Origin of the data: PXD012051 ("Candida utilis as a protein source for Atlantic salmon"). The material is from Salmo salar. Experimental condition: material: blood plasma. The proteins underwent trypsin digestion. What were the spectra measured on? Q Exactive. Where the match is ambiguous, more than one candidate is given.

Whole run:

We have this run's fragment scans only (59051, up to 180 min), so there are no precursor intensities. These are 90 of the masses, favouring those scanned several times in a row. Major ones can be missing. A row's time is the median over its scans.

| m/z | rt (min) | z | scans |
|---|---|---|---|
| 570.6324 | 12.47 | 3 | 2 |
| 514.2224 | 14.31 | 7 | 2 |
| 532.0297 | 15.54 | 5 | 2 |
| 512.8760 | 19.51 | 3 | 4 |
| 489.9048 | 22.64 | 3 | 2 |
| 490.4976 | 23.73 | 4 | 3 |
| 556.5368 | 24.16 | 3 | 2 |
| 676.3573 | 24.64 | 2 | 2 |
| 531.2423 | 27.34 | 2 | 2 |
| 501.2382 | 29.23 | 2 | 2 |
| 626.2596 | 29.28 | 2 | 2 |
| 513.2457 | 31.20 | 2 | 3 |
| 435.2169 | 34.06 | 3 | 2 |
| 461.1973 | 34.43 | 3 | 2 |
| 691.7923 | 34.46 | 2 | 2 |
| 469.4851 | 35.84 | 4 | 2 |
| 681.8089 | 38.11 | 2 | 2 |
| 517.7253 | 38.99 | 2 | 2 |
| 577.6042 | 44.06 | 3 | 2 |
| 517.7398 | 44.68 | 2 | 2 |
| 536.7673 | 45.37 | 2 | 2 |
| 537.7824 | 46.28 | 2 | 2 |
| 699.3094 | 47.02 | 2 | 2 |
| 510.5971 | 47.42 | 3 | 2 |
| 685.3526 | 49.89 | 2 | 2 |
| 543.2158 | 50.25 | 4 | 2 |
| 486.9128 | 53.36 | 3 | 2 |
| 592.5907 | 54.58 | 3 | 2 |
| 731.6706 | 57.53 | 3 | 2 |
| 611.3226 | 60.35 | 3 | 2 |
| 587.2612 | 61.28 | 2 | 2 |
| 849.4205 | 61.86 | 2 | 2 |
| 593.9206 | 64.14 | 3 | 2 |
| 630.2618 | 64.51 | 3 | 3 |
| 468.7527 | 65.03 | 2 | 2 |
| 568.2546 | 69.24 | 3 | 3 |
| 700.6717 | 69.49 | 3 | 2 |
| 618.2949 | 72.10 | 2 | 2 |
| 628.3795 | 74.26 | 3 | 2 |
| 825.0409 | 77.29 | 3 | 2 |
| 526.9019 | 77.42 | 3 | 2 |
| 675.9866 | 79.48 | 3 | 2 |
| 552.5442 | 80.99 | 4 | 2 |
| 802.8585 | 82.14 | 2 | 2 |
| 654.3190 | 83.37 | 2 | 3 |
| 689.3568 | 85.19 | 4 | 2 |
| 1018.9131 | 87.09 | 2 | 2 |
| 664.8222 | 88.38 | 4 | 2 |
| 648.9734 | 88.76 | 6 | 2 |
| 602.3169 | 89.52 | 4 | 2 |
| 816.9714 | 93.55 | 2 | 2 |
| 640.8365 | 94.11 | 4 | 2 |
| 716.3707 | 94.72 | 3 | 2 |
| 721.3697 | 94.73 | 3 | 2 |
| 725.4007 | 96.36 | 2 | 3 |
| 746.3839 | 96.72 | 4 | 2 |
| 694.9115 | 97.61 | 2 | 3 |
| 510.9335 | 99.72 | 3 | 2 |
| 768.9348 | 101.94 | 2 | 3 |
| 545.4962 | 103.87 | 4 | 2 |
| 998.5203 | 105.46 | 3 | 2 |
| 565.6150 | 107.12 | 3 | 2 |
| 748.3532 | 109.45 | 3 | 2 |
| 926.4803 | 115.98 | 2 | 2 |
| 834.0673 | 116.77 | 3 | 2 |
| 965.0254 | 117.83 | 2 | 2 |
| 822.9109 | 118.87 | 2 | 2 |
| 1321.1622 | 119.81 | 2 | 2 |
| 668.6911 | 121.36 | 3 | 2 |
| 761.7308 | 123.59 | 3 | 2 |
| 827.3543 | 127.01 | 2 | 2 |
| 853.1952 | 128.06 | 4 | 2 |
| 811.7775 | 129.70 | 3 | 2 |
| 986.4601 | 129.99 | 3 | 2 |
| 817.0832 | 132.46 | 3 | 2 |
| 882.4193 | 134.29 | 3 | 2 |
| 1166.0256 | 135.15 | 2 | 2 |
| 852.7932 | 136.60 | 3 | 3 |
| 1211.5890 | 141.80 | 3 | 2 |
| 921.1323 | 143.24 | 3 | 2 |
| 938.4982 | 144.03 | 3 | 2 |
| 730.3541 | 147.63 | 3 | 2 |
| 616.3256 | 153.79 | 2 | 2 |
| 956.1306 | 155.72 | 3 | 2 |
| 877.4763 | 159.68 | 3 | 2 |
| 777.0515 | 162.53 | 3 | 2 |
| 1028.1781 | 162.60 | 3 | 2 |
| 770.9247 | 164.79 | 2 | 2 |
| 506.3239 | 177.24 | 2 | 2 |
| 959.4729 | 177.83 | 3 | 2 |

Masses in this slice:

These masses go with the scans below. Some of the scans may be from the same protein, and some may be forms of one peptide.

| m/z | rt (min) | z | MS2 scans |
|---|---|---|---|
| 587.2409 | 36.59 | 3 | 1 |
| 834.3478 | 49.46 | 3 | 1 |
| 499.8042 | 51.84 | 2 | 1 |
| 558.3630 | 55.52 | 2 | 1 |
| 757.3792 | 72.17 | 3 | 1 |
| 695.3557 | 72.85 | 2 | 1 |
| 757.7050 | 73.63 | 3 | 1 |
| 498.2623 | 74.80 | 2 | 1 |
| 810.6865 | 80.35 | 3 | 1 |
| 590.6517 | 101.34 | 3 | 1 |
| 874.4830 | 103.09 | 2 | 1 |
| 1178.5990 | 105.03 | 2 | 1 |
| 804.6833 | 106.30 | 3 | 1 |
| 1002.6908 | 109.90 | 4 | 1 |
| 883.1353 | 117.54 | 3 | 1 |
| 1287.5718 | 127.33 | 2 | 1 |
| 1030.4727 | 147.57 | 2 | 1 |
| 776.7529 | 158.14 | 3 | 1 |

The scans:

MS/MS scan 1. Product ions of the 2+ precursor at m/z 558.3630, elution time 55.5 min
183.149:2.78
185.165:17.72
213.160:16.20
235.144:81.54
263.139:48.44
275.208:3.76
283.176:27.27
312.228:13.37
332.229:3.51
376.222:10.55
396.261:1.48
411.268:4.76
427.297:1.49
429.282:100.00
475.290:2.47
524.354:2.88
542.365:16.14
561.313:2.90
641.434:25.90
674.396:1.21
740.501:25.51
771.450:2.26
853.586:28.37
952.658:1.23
Best candidate: YVIVVIPGKK
ID confidence: firm
From: Uncharacterized protein isoform X1 (LOC106581121, A0A1S3NSH8)
Peak labels:
| m/z | ion |
|---|---|
| 185.165 | internal VI-28 |
| 213.160 | internal VI |
| 235.144 | a2 |
| 263.139 | b2 |
| 275.208 | y2 |
| 283.176 | internal PGK |
| 312.228 | internal VIV |
| 332.229 | y3 |
| 376.222 | b3 |
| 396.261 | internal IPGK |
| 411.268 | y4-18 |
| 427.297 | y8^2 |
| 429.282 | y4 |
| 475.290 | b4 |
| 542.365 | y5 |
| 641.434 | y6 |
| 740.501 | y7 |
| 853.586 | y8 |
| 952.658 | y9 |

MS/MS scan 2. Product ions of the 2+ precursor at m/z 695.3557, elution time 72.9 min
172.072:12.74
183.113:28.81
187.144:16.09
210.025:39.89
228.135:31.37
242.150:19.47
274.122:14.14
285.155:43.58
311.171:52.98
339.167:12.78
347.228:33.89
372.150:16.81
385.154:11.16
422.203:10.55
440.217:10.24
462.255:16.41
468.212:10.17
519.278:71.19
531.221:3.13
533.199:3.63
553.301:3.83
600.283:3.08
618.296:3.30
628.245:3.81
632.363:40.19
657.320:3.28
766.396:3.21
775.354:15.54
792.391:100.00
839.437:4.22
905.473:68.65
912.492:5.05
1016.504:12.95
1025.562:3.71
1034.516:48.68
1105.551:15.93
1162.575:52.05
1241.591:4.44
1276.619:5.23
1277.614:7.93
Best candidate: LNGAEIC[Carbamidomethyl]IGDSLK
ID confidence: firm
From: Uncharacterized protein isoform X1 (LOC106581121, A0A1S3NSH8)
Peak labels:
| m/z | ion |
|---|---|
| 172.072 | internal NG |
| 228.135 | b2 |
| 274.122 | internal IC[Carbamidomethyl] |
| 285.155 | b3 |
| 339.167 | b4-17 |
| 347.228 | y3 |
| 372.150 | internal NGAE |
| 462.255 | y4 |
| 468.212 | b5-17 |
| 519.278 | y5 |
| 632.363 | y6 |
| 792.391 | y7 |
| 905.473 | y8 |
| 1016.504 | y9-18 |
| 1034.516 | y9 |
| 1105.551 | y10 |
| 1162.575 | y11 |
| 1276.619 | y12 |
| 1277.614 | y12 13C |

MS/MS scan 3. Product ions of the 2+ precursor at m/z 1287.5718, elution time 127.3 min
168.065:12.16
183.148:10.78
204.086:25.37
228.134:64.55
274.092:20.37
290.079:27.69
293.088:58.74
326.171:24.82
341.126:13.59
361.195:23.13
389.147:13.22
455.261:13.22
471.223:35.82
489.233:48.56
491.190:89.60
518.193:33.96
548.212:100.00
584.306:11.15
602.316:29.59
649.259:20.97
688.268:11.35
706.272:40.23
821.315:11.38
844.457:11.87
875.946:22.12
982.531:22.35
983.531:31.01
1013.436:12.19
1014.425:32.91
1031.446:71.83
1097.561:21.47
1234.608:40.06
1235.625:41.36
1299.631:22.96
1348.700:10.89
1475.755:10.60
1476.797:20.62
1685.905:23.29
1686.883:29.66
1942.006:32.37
Best candidate: EYLTLC[Carbamidomethyl]EVEVYGSPLDGTGPTC[Carbamidomethyl]N
ID confidence: good
From: Uncharacterized protein isoform X1 (LOC106581121, A0A1S3NSH8)
Peak labels:
| m/z | ion |
|---|---|
| 290.079 | internal C[Carbamidomethyl]E |
| 293.088 | y2 |
| 326.171 | internal PLD |
| 389.147 | internal C[Carbamidomethyl]EV |
| 489.233 | b4-18 |
| 491.190 | y4 |
| 518.193 | internal C[Carbamidomethyl]EVE |
| 548.212 | y5 |
| 602.316 | b5-18 |
| 649.259 | y6 |
| 688.268 | y7-18 |
| 706.272 | y7 |
| 821.315 | y8 |
| 1013.436 | y10-18 |
| 1014.425 | y10-17 |
| 1031.446 | y10 |

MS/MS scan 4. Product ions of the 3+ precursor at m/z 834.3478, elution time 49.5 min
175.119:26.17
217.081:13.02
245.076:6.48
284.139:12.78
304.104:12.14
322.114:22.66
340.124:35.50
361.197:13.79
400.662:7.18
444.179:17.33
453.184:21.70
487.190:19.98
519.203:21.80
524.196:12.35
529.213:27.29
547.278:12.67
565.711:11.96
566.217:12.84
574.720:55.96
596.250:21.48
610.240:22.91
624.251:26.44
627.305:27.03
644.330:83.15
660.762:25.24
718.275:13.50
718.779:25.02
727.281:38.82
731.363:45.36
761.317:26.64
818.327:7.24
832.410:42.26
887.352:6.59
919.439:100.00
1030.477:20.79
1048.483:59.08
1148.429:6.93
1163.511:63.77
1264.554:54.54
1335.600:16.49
Best candidate: DSHFHHGSC[Carbamidomethyl]TATDESTSPWWR
ID confidence: firm
From: Uncharacterized protein isoform X1 (LOC106581121, A0A1S3NSH8)
Peak labels:
| m/z | ion |
|---|---|
| 175.119 | y1 |
| 217.081 | internal TD |
| 245.076 | internal DE |
| 284.139 | internal PW |
| 322.114 | b3-18 |
| 340.124 | b3 |
| 361.197 | y2 |
| 400.662 | b7-18^2 |
| 444.179 | b8-18^2 |
| 453.184 | b8^2 |
| 487.190 | b4 |
| 524.196 | b9-18^2 |
| 547.278 | y3 |
| 574.720 | b10-18^2 |
| 610.240 | b11-18^2 |
| 624.251 | b5 |
| 627.305 | y4-17 |
| 644.330 | y4 |
| 660.762 | b12-18^2 |
| 718.275 | b13-18^2 |
| 727.281 | b13^2 |
| 731.363 | y5 |
| 761.317 | b6 |
| 818.327 | b7 |
| 832.410 | y6 |
| 887.352 | b8-18 |
| 919.439 | y7 |
| 1030.477 | y8-18 |
| 1048.483 | y8 |
| 1148.429 | b10-18 |
| 1163.511 | y9 |
| 1264.554 | y10 |
| 1335.600 | y11 |

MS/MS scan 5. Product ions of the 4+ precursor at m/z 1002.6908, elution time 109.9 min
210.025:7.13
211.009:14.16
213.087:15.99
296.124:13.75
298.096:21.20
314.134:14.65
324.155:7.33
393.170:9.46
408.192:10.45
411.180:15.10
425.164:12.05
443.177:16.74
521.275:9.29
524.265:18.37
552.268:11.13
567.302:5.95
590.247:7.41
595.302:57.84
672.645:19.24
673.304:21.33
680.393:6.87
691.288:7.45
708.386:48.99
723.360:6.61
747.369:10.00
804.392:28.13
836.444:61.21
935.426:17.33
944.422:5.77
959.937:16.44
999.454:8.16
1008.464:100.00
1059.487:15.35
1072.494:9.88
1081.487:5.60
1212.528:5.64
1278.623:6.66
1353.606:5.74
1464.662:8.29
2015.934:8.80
Best candidate: no confident match

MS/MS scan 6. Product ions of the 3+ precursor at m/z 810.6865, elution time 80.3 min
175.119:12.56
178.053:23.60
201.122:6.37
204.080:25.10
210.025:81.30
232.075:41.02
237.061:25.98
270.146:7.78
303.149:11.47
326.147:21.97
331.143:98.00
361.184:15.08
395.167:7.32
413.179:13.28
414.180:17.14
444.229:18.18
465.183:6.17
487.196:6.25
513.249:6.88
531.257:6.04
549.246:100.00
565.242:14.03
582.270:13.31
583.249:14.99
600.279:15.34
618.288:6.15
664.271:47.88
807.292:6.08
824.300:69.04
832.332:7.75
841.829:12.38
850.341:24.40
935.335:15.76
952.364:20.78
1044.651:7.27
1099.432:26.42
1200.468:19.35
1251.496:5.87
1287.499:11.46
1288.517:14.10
Best candidate: C[Carbamidomethyl]AVISSIPGGNSSTFQC[Carbamidomethyl]N[Deamidated]GMEGR
ID confidence: firm
From: Uncharacterized protein isoform X1 (LOC106581121, A0A1S3NSH8)
Peak labels:
| m/z | ion |
|---|---|
| 175.119 | y1 |
| 201.122 | internal IS |
| 204.080 | a2 |
| 232.075 | b2 |
| 303.149 | a3 |
| 326.147 | internal PGGN |
| 331.143 | b3 |
| 361.184 | y3 |
| 413.179 | internal PGGNS |
| 444.229 | b4 |
| 513.249 | b5-18 |
| 531.257 | b5 |
| 549.246 | y5 |
| 600.279 | b6-18 |
| 618.288 | b6 |
| 664.271 | y6 |
| 824.300 | y7 |
| 841.829 | y16-17^2 |
| 850.341 | y16^2 |
| 935.335 | y8-17 |
| 952.364 | y8 |
| 1099.432 | y9 |
| 1200.468 | y10 |
| 1287.499 | y11 |

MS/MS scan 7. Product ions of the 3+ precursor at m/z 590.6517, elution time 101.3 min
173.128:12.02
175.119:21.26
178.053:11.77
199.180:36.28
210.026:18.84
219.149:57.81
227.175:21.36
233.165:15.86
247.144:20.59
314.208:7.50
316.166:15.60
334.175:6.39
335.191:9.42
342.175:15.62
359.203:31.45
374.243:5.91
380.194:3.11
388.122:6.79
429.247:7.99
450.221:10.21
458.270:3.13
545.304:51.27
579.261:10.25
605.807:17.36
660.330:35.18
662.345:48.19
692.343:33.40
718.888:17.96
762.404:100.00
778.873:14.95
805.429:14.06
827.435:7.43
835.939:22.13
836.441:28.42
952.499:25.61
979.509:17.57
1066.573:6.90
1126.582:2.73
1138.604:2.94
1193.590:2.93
Best candidate: VFSIIITNTVDSVPSR and a sodium ion in place of a proton (+21.982 Da), position not fixed by the fragments
ID confidence: good
From: Uncharacterized protein isoform X1 (LOC106581121, A0A1S3NSH8)
Peak labels:
| m/z | ion |
|---|---|
| 175.119 | y1 |
| 199.180 | internal II-28 |
| 219.149 | a2 |
| 227.175 | internal II |
| 247.144 | b2 |
| 314.208 | internal SII |
| 316.166 | b3-18 |
| 334.175 | b3 |
| 342.175 | y3-17 |
| 359.203 | y3 |
| 429.247 | b4-18 |
| 458.270 | y4 |
| 545.304 | y5 |
| 605.807 | y11^2 |
| 662.345 | y12^2 |
| 718.888 | y13^2 |
| 762.404 | y14^2 |
| 835.939 | y15^2 |
| 836.441 | y15^2 13C |

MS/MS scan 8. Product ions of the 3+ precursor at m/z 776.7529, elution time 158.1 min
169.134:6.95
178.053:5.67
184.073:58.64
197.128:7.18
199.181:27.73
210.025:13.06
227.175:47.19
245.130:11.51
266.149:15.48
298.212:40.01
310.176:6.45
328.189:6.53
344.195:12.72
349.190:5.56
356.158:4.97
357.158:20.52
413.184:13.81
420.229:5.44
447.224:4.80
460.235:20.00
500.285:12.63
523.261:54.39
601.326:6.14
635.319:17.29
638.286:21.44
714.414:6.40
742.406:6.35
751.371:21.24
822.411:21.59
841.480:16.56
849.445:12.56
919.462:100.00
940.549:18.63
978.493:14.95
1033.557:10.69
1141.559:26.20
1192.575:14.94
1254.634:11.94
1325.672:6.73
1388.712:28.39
Best candidate: EVVLGPFVVPVC[Carbamidomethyl]LPALDGSFGR
ID confidence: good
From: Coagulation factor VII (LOC106574661, A0A1S3MTM9)
Peak labels:
| m/z | ion |
|---|---|
| 169.134 | internal VP-28 |
| 197.128 | internal VP |
| 245.130 | internal PF |
| 310.176 | b3-18 |
| 328.189 | b3 |
| 344.195 | internal PFV |
| 357.158 | internal PVC[Carbamidomethyl] |
| 460.235 | y9^2 |
| 523.261 | y5 |
| 638.286 | y6 |
| 714.414 | a7 |
| 742.406 | b7 |
| 751.371 | y7 |
| 822.411 | y8 |
| 841.480 | b8 |
| 919.462 | y9 |
| 940.549 | b9 |
| 1192.575 | y11 |
| 1388.712 | y13 |
Likely co-fragmented peptide: LLALYETISQAMKA, charge 2, m/z 776.43; its peaks: b2 227.175, b3 298.212, y3 349.190, y4 420.229, y6 635.319, y8 849.445, y9 978.493, y10 1141.559, y11 1254.634, y12 1325.672

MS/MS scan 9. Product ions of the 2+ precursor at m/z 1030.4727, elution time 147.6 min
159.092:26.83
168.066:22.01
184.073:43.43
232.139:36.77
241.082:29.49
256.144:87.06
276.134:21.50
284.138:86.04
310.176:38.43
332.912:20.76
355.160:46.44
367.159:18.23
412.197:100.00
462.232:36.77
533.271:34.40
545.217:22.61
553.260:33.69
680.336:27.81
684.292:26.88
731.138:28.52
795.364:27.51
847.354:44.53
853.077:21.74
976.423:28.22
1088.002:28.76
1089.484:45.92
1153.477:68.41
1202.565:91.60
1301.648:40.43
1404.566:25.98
Best candidate: GEC[Carbamidomethyl]PWQVLLEYMNEYK via the M+1 peak
ID confidence: firm
From: Coagulation factor VII (LOC106574661, A0A1S3MTM9)
Peak labels:
| m/z | ion |
|---|---|
| 159.092 | Imm-W |
| 310.176 | y2 |
| 412.197 | internal PWQ |
| 553.260 | y4 |
| 684.292 | y5 |
| 847.354 | y6 |
| 976.423 | y7 |
| 1089.484 | y8 |
| 1202.565 | y9 |
| 1301.648 | y10 |

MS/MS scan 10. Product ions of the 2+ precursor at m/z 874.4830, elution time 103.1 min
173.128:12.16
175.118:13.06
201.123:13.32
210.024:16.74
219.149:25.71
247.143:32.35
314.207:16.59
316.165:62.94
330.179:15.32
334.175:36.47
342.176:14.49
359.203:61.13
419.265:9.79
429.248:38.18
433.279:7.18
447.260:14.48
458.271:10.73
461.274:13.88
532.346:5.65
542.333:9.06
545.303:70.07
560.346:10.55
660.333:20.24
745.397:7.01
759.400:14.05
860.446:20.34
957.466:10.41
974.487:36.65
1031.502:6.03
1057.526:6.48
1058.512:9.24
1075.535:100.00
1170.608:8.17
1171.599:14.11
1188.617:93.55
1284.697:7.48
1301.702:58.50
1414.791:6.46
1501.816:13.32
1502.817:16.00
Compared with scan 7, this peptide measures about 21.98 Da lighter. Shared peaks include that scan's b2, b3, y1, y3, y4 and y5.
Best candidate: VFSIIITNTVDSVPSR
ID confidence: firm
From: Uncharacterized protein isoform X1 (LOC106581121, A0A1S3NSH8)
Peak labels:
| m/z | ion |
|---|---|
| 173.128 | internal SI-28 |
| 175.118 | y1 |
| 201.123 | internal SI |
| 219.149 | a2 |
| 247.143 | b2 |
| 314.207 | internal SII |
| 316.165 | b3-18 |
| 334.175 | b3 |
| 342.176 | y3-17 |
| 359.203 | y3 |
| 419.265 | a4 |
| 429.248 | b4-18 |
| 447.260 | b4 |
| 458.271 | y4 |
| 461.274 | internal FSII |
| 532.346 | a5 |
| 542.333 | b5-18 |
| 545.303 | y5 |
| 560.346 | b5 |
| 660.333 | y6 |
| 759.400 | y7 |
| 860.446 | y8 |
| 957.466 | y9-17 |
| 974.487 | y9 |
| 1057.526 | y10-18 |
| 1058.512 | y10-17 |
| 1075.535 | y10 |
| 1170.608 | y11-18 |
| 1171.599 | y11-17 |
| 1188.617 | y11 |
| 1301.702 | y12 |
| 1414.791 | y13 |
| 1501.816 | y14 |
| 1502.817 | y14 13C |

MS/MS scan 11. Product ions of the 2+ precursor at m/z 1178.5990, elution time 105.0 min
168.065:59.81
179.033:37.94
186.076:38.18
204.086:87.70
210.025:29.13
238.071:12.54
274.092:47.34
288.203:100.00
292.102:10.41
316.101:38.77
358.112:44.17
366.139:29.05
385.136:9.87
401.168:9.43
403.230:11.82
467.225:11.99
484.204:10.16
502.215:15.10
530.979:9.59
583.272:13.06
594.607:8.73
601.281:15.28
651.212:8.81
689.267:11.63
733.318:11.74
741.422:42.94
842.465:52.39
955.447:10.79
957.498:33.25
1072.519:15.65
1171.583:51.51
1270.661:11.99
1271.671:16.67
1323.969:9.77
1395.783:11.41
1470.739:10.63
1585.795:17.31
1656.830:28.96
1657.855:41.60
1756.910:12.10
Best candidate: VEGDTVVADSLVVDDTPAAVDIR
ID confidence: firm
From: Uncharacterized protein isoform X1 (LOC106589948, A0A1S3Q909)
Peak labels:
| m/z | ion |
|---|---|
| 288.203 | y2 |
| 401.168 | b4 |
| 403.230 | y3 |
| 484.204 | b5-18 |
| 502.215 | b5 |
| 583.272 | b6-18 |
| 601.281 | b6 |
| 741.422 | y7 |
| 842.465 | y8 |
| 955.447 | b10-18 |
| 957.498 | y9 |
| 1072.519 | y10 |
| 1171.583 | y11 |
| 1270.661 | y12 |
| 1271.671 | y12 13C |
| 1585.795 | y15 |
| 1656.830 | y16 |

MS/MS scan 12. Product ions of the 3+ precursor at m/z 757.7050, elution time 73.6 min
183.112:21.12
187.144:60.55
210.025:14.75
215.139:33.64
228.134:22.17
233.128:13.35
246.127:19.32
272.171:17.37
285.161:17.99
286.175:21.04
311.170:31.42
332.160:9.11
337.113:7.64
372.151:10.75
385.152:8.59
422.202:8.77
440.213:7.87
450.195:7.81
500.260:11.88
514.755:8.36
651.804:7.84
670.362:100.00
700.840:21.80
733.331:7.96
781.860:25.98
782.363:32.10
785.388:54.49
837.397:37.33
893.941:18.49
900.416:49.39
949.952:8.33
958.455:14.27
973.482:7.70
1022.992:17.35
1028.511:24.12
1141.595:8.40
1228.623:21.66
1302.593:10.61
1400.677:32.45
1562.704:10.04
Relative to scan 2, the neutral mass is about 881.40 Da heavier. Shared peaks include that scan's b2. Moved by the same mass: that scan's y3 to 1228.623 (y11 here), y5 to 1400.677 (y13 here).
Best candidate: LNGAEIC[Carbamidomethyl]IGDSLKDN[Deamidated]GINNPR
ID confidence: firm
From: Uncharacterized protein isoform X1 (LOC106581121, A0A1S3NSH8)
Peak labels:
| m/z | ion |
|---|---|
| 228.134 | b2 |
| 272.171 | y2 |
| 372.151 | internal NGAE |
| 500.260 | y4 |
| 514.755 | y9^2 |
| 670.362 | y6 |
| 700.840 | y13^2 |
| 785.388 | y7 |
| 837.397 | y15^2 |
| 893.941 | y16^2 |
| 900.416 | y8 |
| 949.952 | y17-17^2 |
| 958.455 | y17^2 |
| 1028.511 | y9 |
| 1141.595 | y10 |
| 1228.623 | y11 |
| 1400.677 | y13 |

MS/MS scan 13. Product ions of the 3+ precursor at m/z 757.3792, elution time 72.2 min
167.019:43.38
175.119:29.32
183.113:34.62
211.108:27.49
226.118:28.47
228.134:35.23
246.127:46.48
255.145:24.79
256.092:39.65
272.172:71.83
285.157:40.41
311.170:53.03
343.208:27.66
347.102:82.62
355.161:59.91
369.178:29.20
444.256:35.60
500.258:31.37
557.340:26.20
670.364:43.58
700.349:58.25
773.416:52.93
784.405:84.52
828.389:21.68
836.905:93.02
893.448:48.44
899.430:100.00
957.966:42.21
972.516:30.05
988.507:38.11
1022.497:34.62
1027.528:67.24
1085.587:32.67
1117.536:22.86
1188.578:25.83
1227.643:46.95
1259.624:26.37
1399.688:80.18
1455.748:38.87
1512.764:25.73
Compared with scan 12, the neutral mass is about 0.98 Da lighter. Recurring here: scan 12's b2, y2, y4 and y6. Shifted by that mass: that scan's y7 to 784.405, y8 to 899.430, y9 to 1027.528, y11 to 1227.643, y13 to 1399.688.
Best candidate: LNGAEIC[Carbamidomethyl]IGDSLKDNGINNPR
ID confidence: firm
From: Uncharacterized protein isoform X1 (LOC106581121, A0A1S3NSH8)
Peak labels:
| m/z | ion |
|---|---|
| 175.119 | y1 |
| 211.108 | b2-17 |
| 228.134 | b2 |
| 255.145 | y2-17 |
| 272.172 | y2 |
| 285.157 | b3 |
| 500.258 | y4 |
| 670.364 | y6 |
| 700.349 | y13^2 |
| 784.405 | y7 |
| 828.389 | y15-17^2 |
| 836.905 | y15^2 |
| 893.448 | y16^2 |
| 899.430 | y8 |
| 957.966 | y17^2 |
| 1027.528 | y9 |
| 1227.643 | y11 |
| 1399.688 | y13 |
| 1512.764 | y14 |

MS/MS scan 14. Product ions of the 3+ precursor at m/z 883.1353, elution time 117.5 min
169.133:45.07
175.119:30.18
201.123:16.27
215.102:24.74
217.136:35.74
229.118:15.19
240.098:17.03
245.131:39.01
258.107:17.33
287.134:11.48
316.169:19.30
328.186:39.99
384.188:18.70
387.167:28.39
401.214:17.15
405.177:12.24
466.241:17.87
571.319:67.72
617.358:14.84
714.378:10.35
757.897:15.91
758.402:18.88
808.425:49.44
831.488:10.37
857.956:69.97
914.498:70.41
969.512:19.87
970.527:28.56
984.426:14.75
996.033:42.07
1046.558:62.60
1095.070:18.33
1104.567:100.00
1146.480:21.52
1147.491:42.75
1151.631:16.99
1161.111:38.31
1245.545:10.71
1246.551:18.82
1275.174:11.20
Best candidate: VDLLDTYIVTSITVTNRGDAVPER
ID confidence: firm
From: Uncharacterized protein isoform X1 (LOC106581121, A0A1S3NSH8)
Peak labels:
| m/z | ion |
|---|---|
| 175.119 | y1 |
| 201.123 | internal VT |
| 215.102 | b2 |
| 229.118 | internal DL |
| 287.134 | y2-17 |
| 328.186 | b3 |
| 384.188 | y3-17 |
| 401.214 | y3 |
| 571.319 | y5 |
| 714.378 | y13^2 |
| 757.897 | y14^2 |
| 758.402 | y14^2 13C |
| 808.425 | y15^2 |
| 857.956 | y16^2 |
| 914.498 | y17^2 |
| 996.033 | y18^2 |
| 1046.558 | y19^2 |
| 1095.070 | y20-18^2 |

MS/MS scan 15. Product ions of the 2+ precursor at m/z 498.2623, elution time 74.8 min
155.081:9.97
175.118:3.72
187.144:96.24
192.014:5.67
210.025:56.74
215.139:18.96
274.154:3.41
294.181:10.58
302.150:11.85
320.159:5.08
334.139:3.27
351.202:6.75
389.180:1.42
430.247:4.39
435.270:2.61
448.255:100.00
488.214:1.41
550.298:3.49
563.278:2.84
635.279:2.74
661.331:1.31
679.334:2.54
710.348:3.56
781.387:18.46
Best candidate: TLAFDPGFK
ID confidence: firm
From: Uncharacterized protein isoform X1 (LOC106581121, A0A1S3NSH8)
Peak labels:
| m/z | ion |
|---|---|
| 155.081 | internal PG |
| 187.144 | a2 |
| 215.139 | b2 |
| 294.181 | y2 |
| 302.150 | internal PGF |
| 334.139 | internal AFD |
| 351.202 | y3 |
| 430.247 | y4-18 |
| 448.255 | y4 |
| 563.278 | y5 |
| 710.348 | y6 |
| 781.387 | y7 |

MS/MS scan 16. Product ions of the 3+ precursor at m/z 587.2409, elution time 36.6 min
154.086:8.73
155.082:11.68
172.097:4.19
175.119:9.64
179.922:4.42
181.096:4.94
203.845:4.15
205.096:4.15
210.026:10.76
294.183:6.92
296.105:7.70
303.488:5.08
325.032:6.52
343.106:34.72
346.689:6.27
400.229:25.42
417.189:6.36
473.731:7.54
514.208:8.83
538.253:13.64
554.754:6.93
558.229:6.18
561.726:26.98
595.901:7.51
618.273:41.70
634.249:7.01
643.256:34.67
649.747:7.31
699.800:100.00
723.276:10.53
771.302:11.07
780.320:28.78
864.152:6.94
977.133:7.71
Best candidate: EAC[Carbamidomethyl]YC[Carbamidomethyl]EREERDEL via the M+1 peak
ID confidence: good
From: Uncharacterized protein isoform X1 (LOC106589948, A0A1S3Q909)
Peak labels:
| m/z | ion |
|---|---|
| 343.106 | b3-18 |
| 473.731 | y7^2 |
| 538.253 | y8^2 |
| 618.273 | y9^2 |
| 699.800 | y10^2 |
| 771.302 | y11-17^2 |

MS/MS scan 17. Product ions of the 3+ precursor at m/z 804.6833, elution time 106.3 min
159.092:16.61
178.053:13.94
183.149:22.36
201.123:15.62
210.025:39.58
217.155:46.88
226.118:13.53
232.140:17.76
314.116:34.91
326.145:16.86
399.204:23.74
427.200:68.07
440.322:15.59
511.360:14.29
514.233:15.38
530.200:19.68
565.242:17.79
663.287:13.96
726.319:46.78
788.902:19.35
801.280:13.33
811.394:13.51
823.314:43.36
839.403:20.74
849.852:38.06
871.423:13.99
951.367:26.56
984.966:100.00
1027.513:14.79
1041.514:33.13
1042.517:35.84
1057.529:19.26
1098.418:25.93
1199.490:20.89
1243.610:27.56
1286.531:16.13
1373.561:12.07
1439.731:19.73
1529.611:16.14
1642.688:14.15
Best candidate: C[Pyro-carbamidomethyl]AVISSIPGGNSSTFQC[Carbamidomethyl]NGMEGR
ID confidence: fair
From: Uncharacterized protein isoform X1 (LOC106581121, A0A1S3NSH8), if the peptide is right
Peak labels:
| m/z | ion |
|---|---|
| 232.140 | y2 |
| 314.116 | b3 |
| 326.145 | internal PGGN |
| 399.204 | a4 |
| 427.200 | b4 |
| 514.233 | b5 |
| 663.287 | y6 |
| 811.394 | b8 |
| 823.314 | y7 |
| 849.852 | y16^2 |
| 951.367 | y8 |
| 1199.490 | y10 |
| 1286.531 | y11 |
| 1373.561 | y12 |

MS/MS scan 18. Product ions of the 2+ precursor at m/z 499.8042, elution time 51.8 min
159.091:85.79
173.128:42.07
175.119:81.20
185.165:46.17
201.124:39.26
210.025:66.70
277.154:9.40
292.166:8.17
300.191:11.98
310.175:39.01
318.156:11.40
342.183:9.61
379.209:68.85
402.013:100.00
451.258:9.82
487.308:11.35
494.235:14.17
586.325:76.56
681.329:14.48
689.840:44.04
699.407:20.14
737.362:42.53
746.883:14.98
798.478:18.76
Best candidate: TVVLPGEKR
ID confidence: firm
From: Uncharacterized protein isoform X1 (LOC106581121, A0A1S3NSH8)
Peak labels:
| m/z | ion |
|---|---|
| 173.128 | a2 |
| 175.119 | y1 |
| 201.124 | b2 |
| 300.191 | b3 |
| 586.325 | y5 |
| 699.407 | y6 |
| 798.478 | y7 |

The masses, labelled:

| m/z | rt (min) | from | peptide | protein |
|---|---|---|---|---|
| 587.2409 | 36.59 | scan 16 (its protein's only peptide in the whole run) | EAC[Carbamidomethyl]YC[Carbamidomethyl]EREERDEL via the M+1 peak | Uncharacterized protein isoform X1 (A0A1S3Q909) (rests on one peptide) |
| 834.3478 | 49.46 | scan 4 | DSHFHHGSC[Carbamidomethyl]TATDESTSPWWR | Uncharacterized protein isoform X1 (A0A1S3NSH8) |
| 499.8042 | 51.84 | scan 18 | TVVLPGEKR | Uncharacterized protein isoform X1 (A0A1S3NSH8) |
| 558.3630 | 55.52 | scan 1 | YVIVVIPGKK | Uncharacterized protein isoform X1 (A0A1S3NSH8) |
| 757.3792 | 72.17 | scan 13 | LNGAEIC[Carbamidomethyl]IGDSLKDNGINNPR | Uncharacterized protein isoform X1 (A0A1S3NSH8) |
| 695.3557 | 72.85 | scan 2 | LNGAEIC[Carbamidomethyl]IGDSLK | Uncharacterized protein isoform X1 (A0A1S3NSH8) |
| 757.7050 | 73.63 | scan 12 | LNGAEIC[Carbamidomethyl]IGDSLKDN[Deamidated]GINNPR | Uncharacterized protein isoform X1 (A0A1S3NSH8) |
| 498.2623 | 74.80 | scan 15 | TLAFDPGFK | Uncharacterized protein isoform X1 (A0A1S3NSH8) |
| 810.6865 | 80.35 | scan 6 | C[Carbamidomethyl]AVISSIPGGNSSTFQC[Carbamidomethyl]N[Deamidated]GMEGR | Uncharacterized protein isoform X1 (A0A1S3NSH8) |
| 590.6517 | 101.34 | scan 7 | VFSIIITNTVDSVPSR and a sodium ion in place of a proton (+21.982 Da), position not fixed by the fragments | Uncharacterized protein isoform X1 (A0A1S3NSH8) |
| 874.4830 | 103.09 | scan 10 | VFSIIITNTVDSVPSR | Uncharacterized protein isoform X1 (A0A1S3NSH8) |
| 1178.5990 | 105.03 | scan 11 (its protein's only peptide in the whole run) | VEGDTVVADSLVVDDTPAAVDIR | Uncharacterized protein isoform X1 (A0A1S3Q909) (rests on one peptide) |
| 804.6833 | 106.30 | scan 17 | C[Pyro-carbamidomethyl]AVISSIPGGNSSTFQC[Carbamidomethyl]NGMEGR (uncertain) | Uncharacterized protein isoform X1 (A0A1S3NSH8), if the peptide is right |
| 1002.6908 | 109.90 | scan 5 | not assigned | - |
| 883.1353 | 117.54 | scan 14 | VDLLDTYIVTSITVTNRGDAVPER | Uncharacterized protein isoform X1 (A0A1S3NSH8) |
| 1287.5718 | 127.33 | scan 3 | EYLTLC[Carbamidomethyl]EVEVYGSPLDGTGPTC[Carbamidomethyl]N | Uncharacterized protein isoform X1 (A0A1S3NSH8) |
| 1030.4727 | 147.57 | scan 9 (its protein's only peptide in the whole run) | GEC[Carbamidomethyl]PWQVLLEYMNEYK via the M+1 peak | Coagulation factor VII (A0A1S3MTM9) (rests on one peptide) |
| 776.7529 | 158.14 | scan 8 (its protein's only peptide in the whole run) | EVVLGPFVVPVC[Carbamidomethyl]LPALDGSFGR | Coagulation factor VII (A0A1S3MTM9) (rests on one peptide) |

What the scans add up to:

- Scans 1, 2, 3, 4, 6, 7, 10, 12, 13, 14, 15 and 18: 10 peptides of Uncharacterized protein isoform X1 (LOC106581121, A0A1S3NSH8). These scans cover residues 63-107, 142-150, 155-163 and 238-330 of its 330 residues. Scan 17 may belong here too.
- Scans 8 and 9: 2 peptides of Coagulation factor VII (LOC106574661, A0A1S3MTM9). These scans cover residues 211-226 and 299-320 of its 437 residues.
- Scans 11 and 16: 2 peptides of Uncharacterized protein isoform X1 (LOC106589948, A0A1S3Q909). These scans cover residues 87-109 and 608-620 of its 620 residues.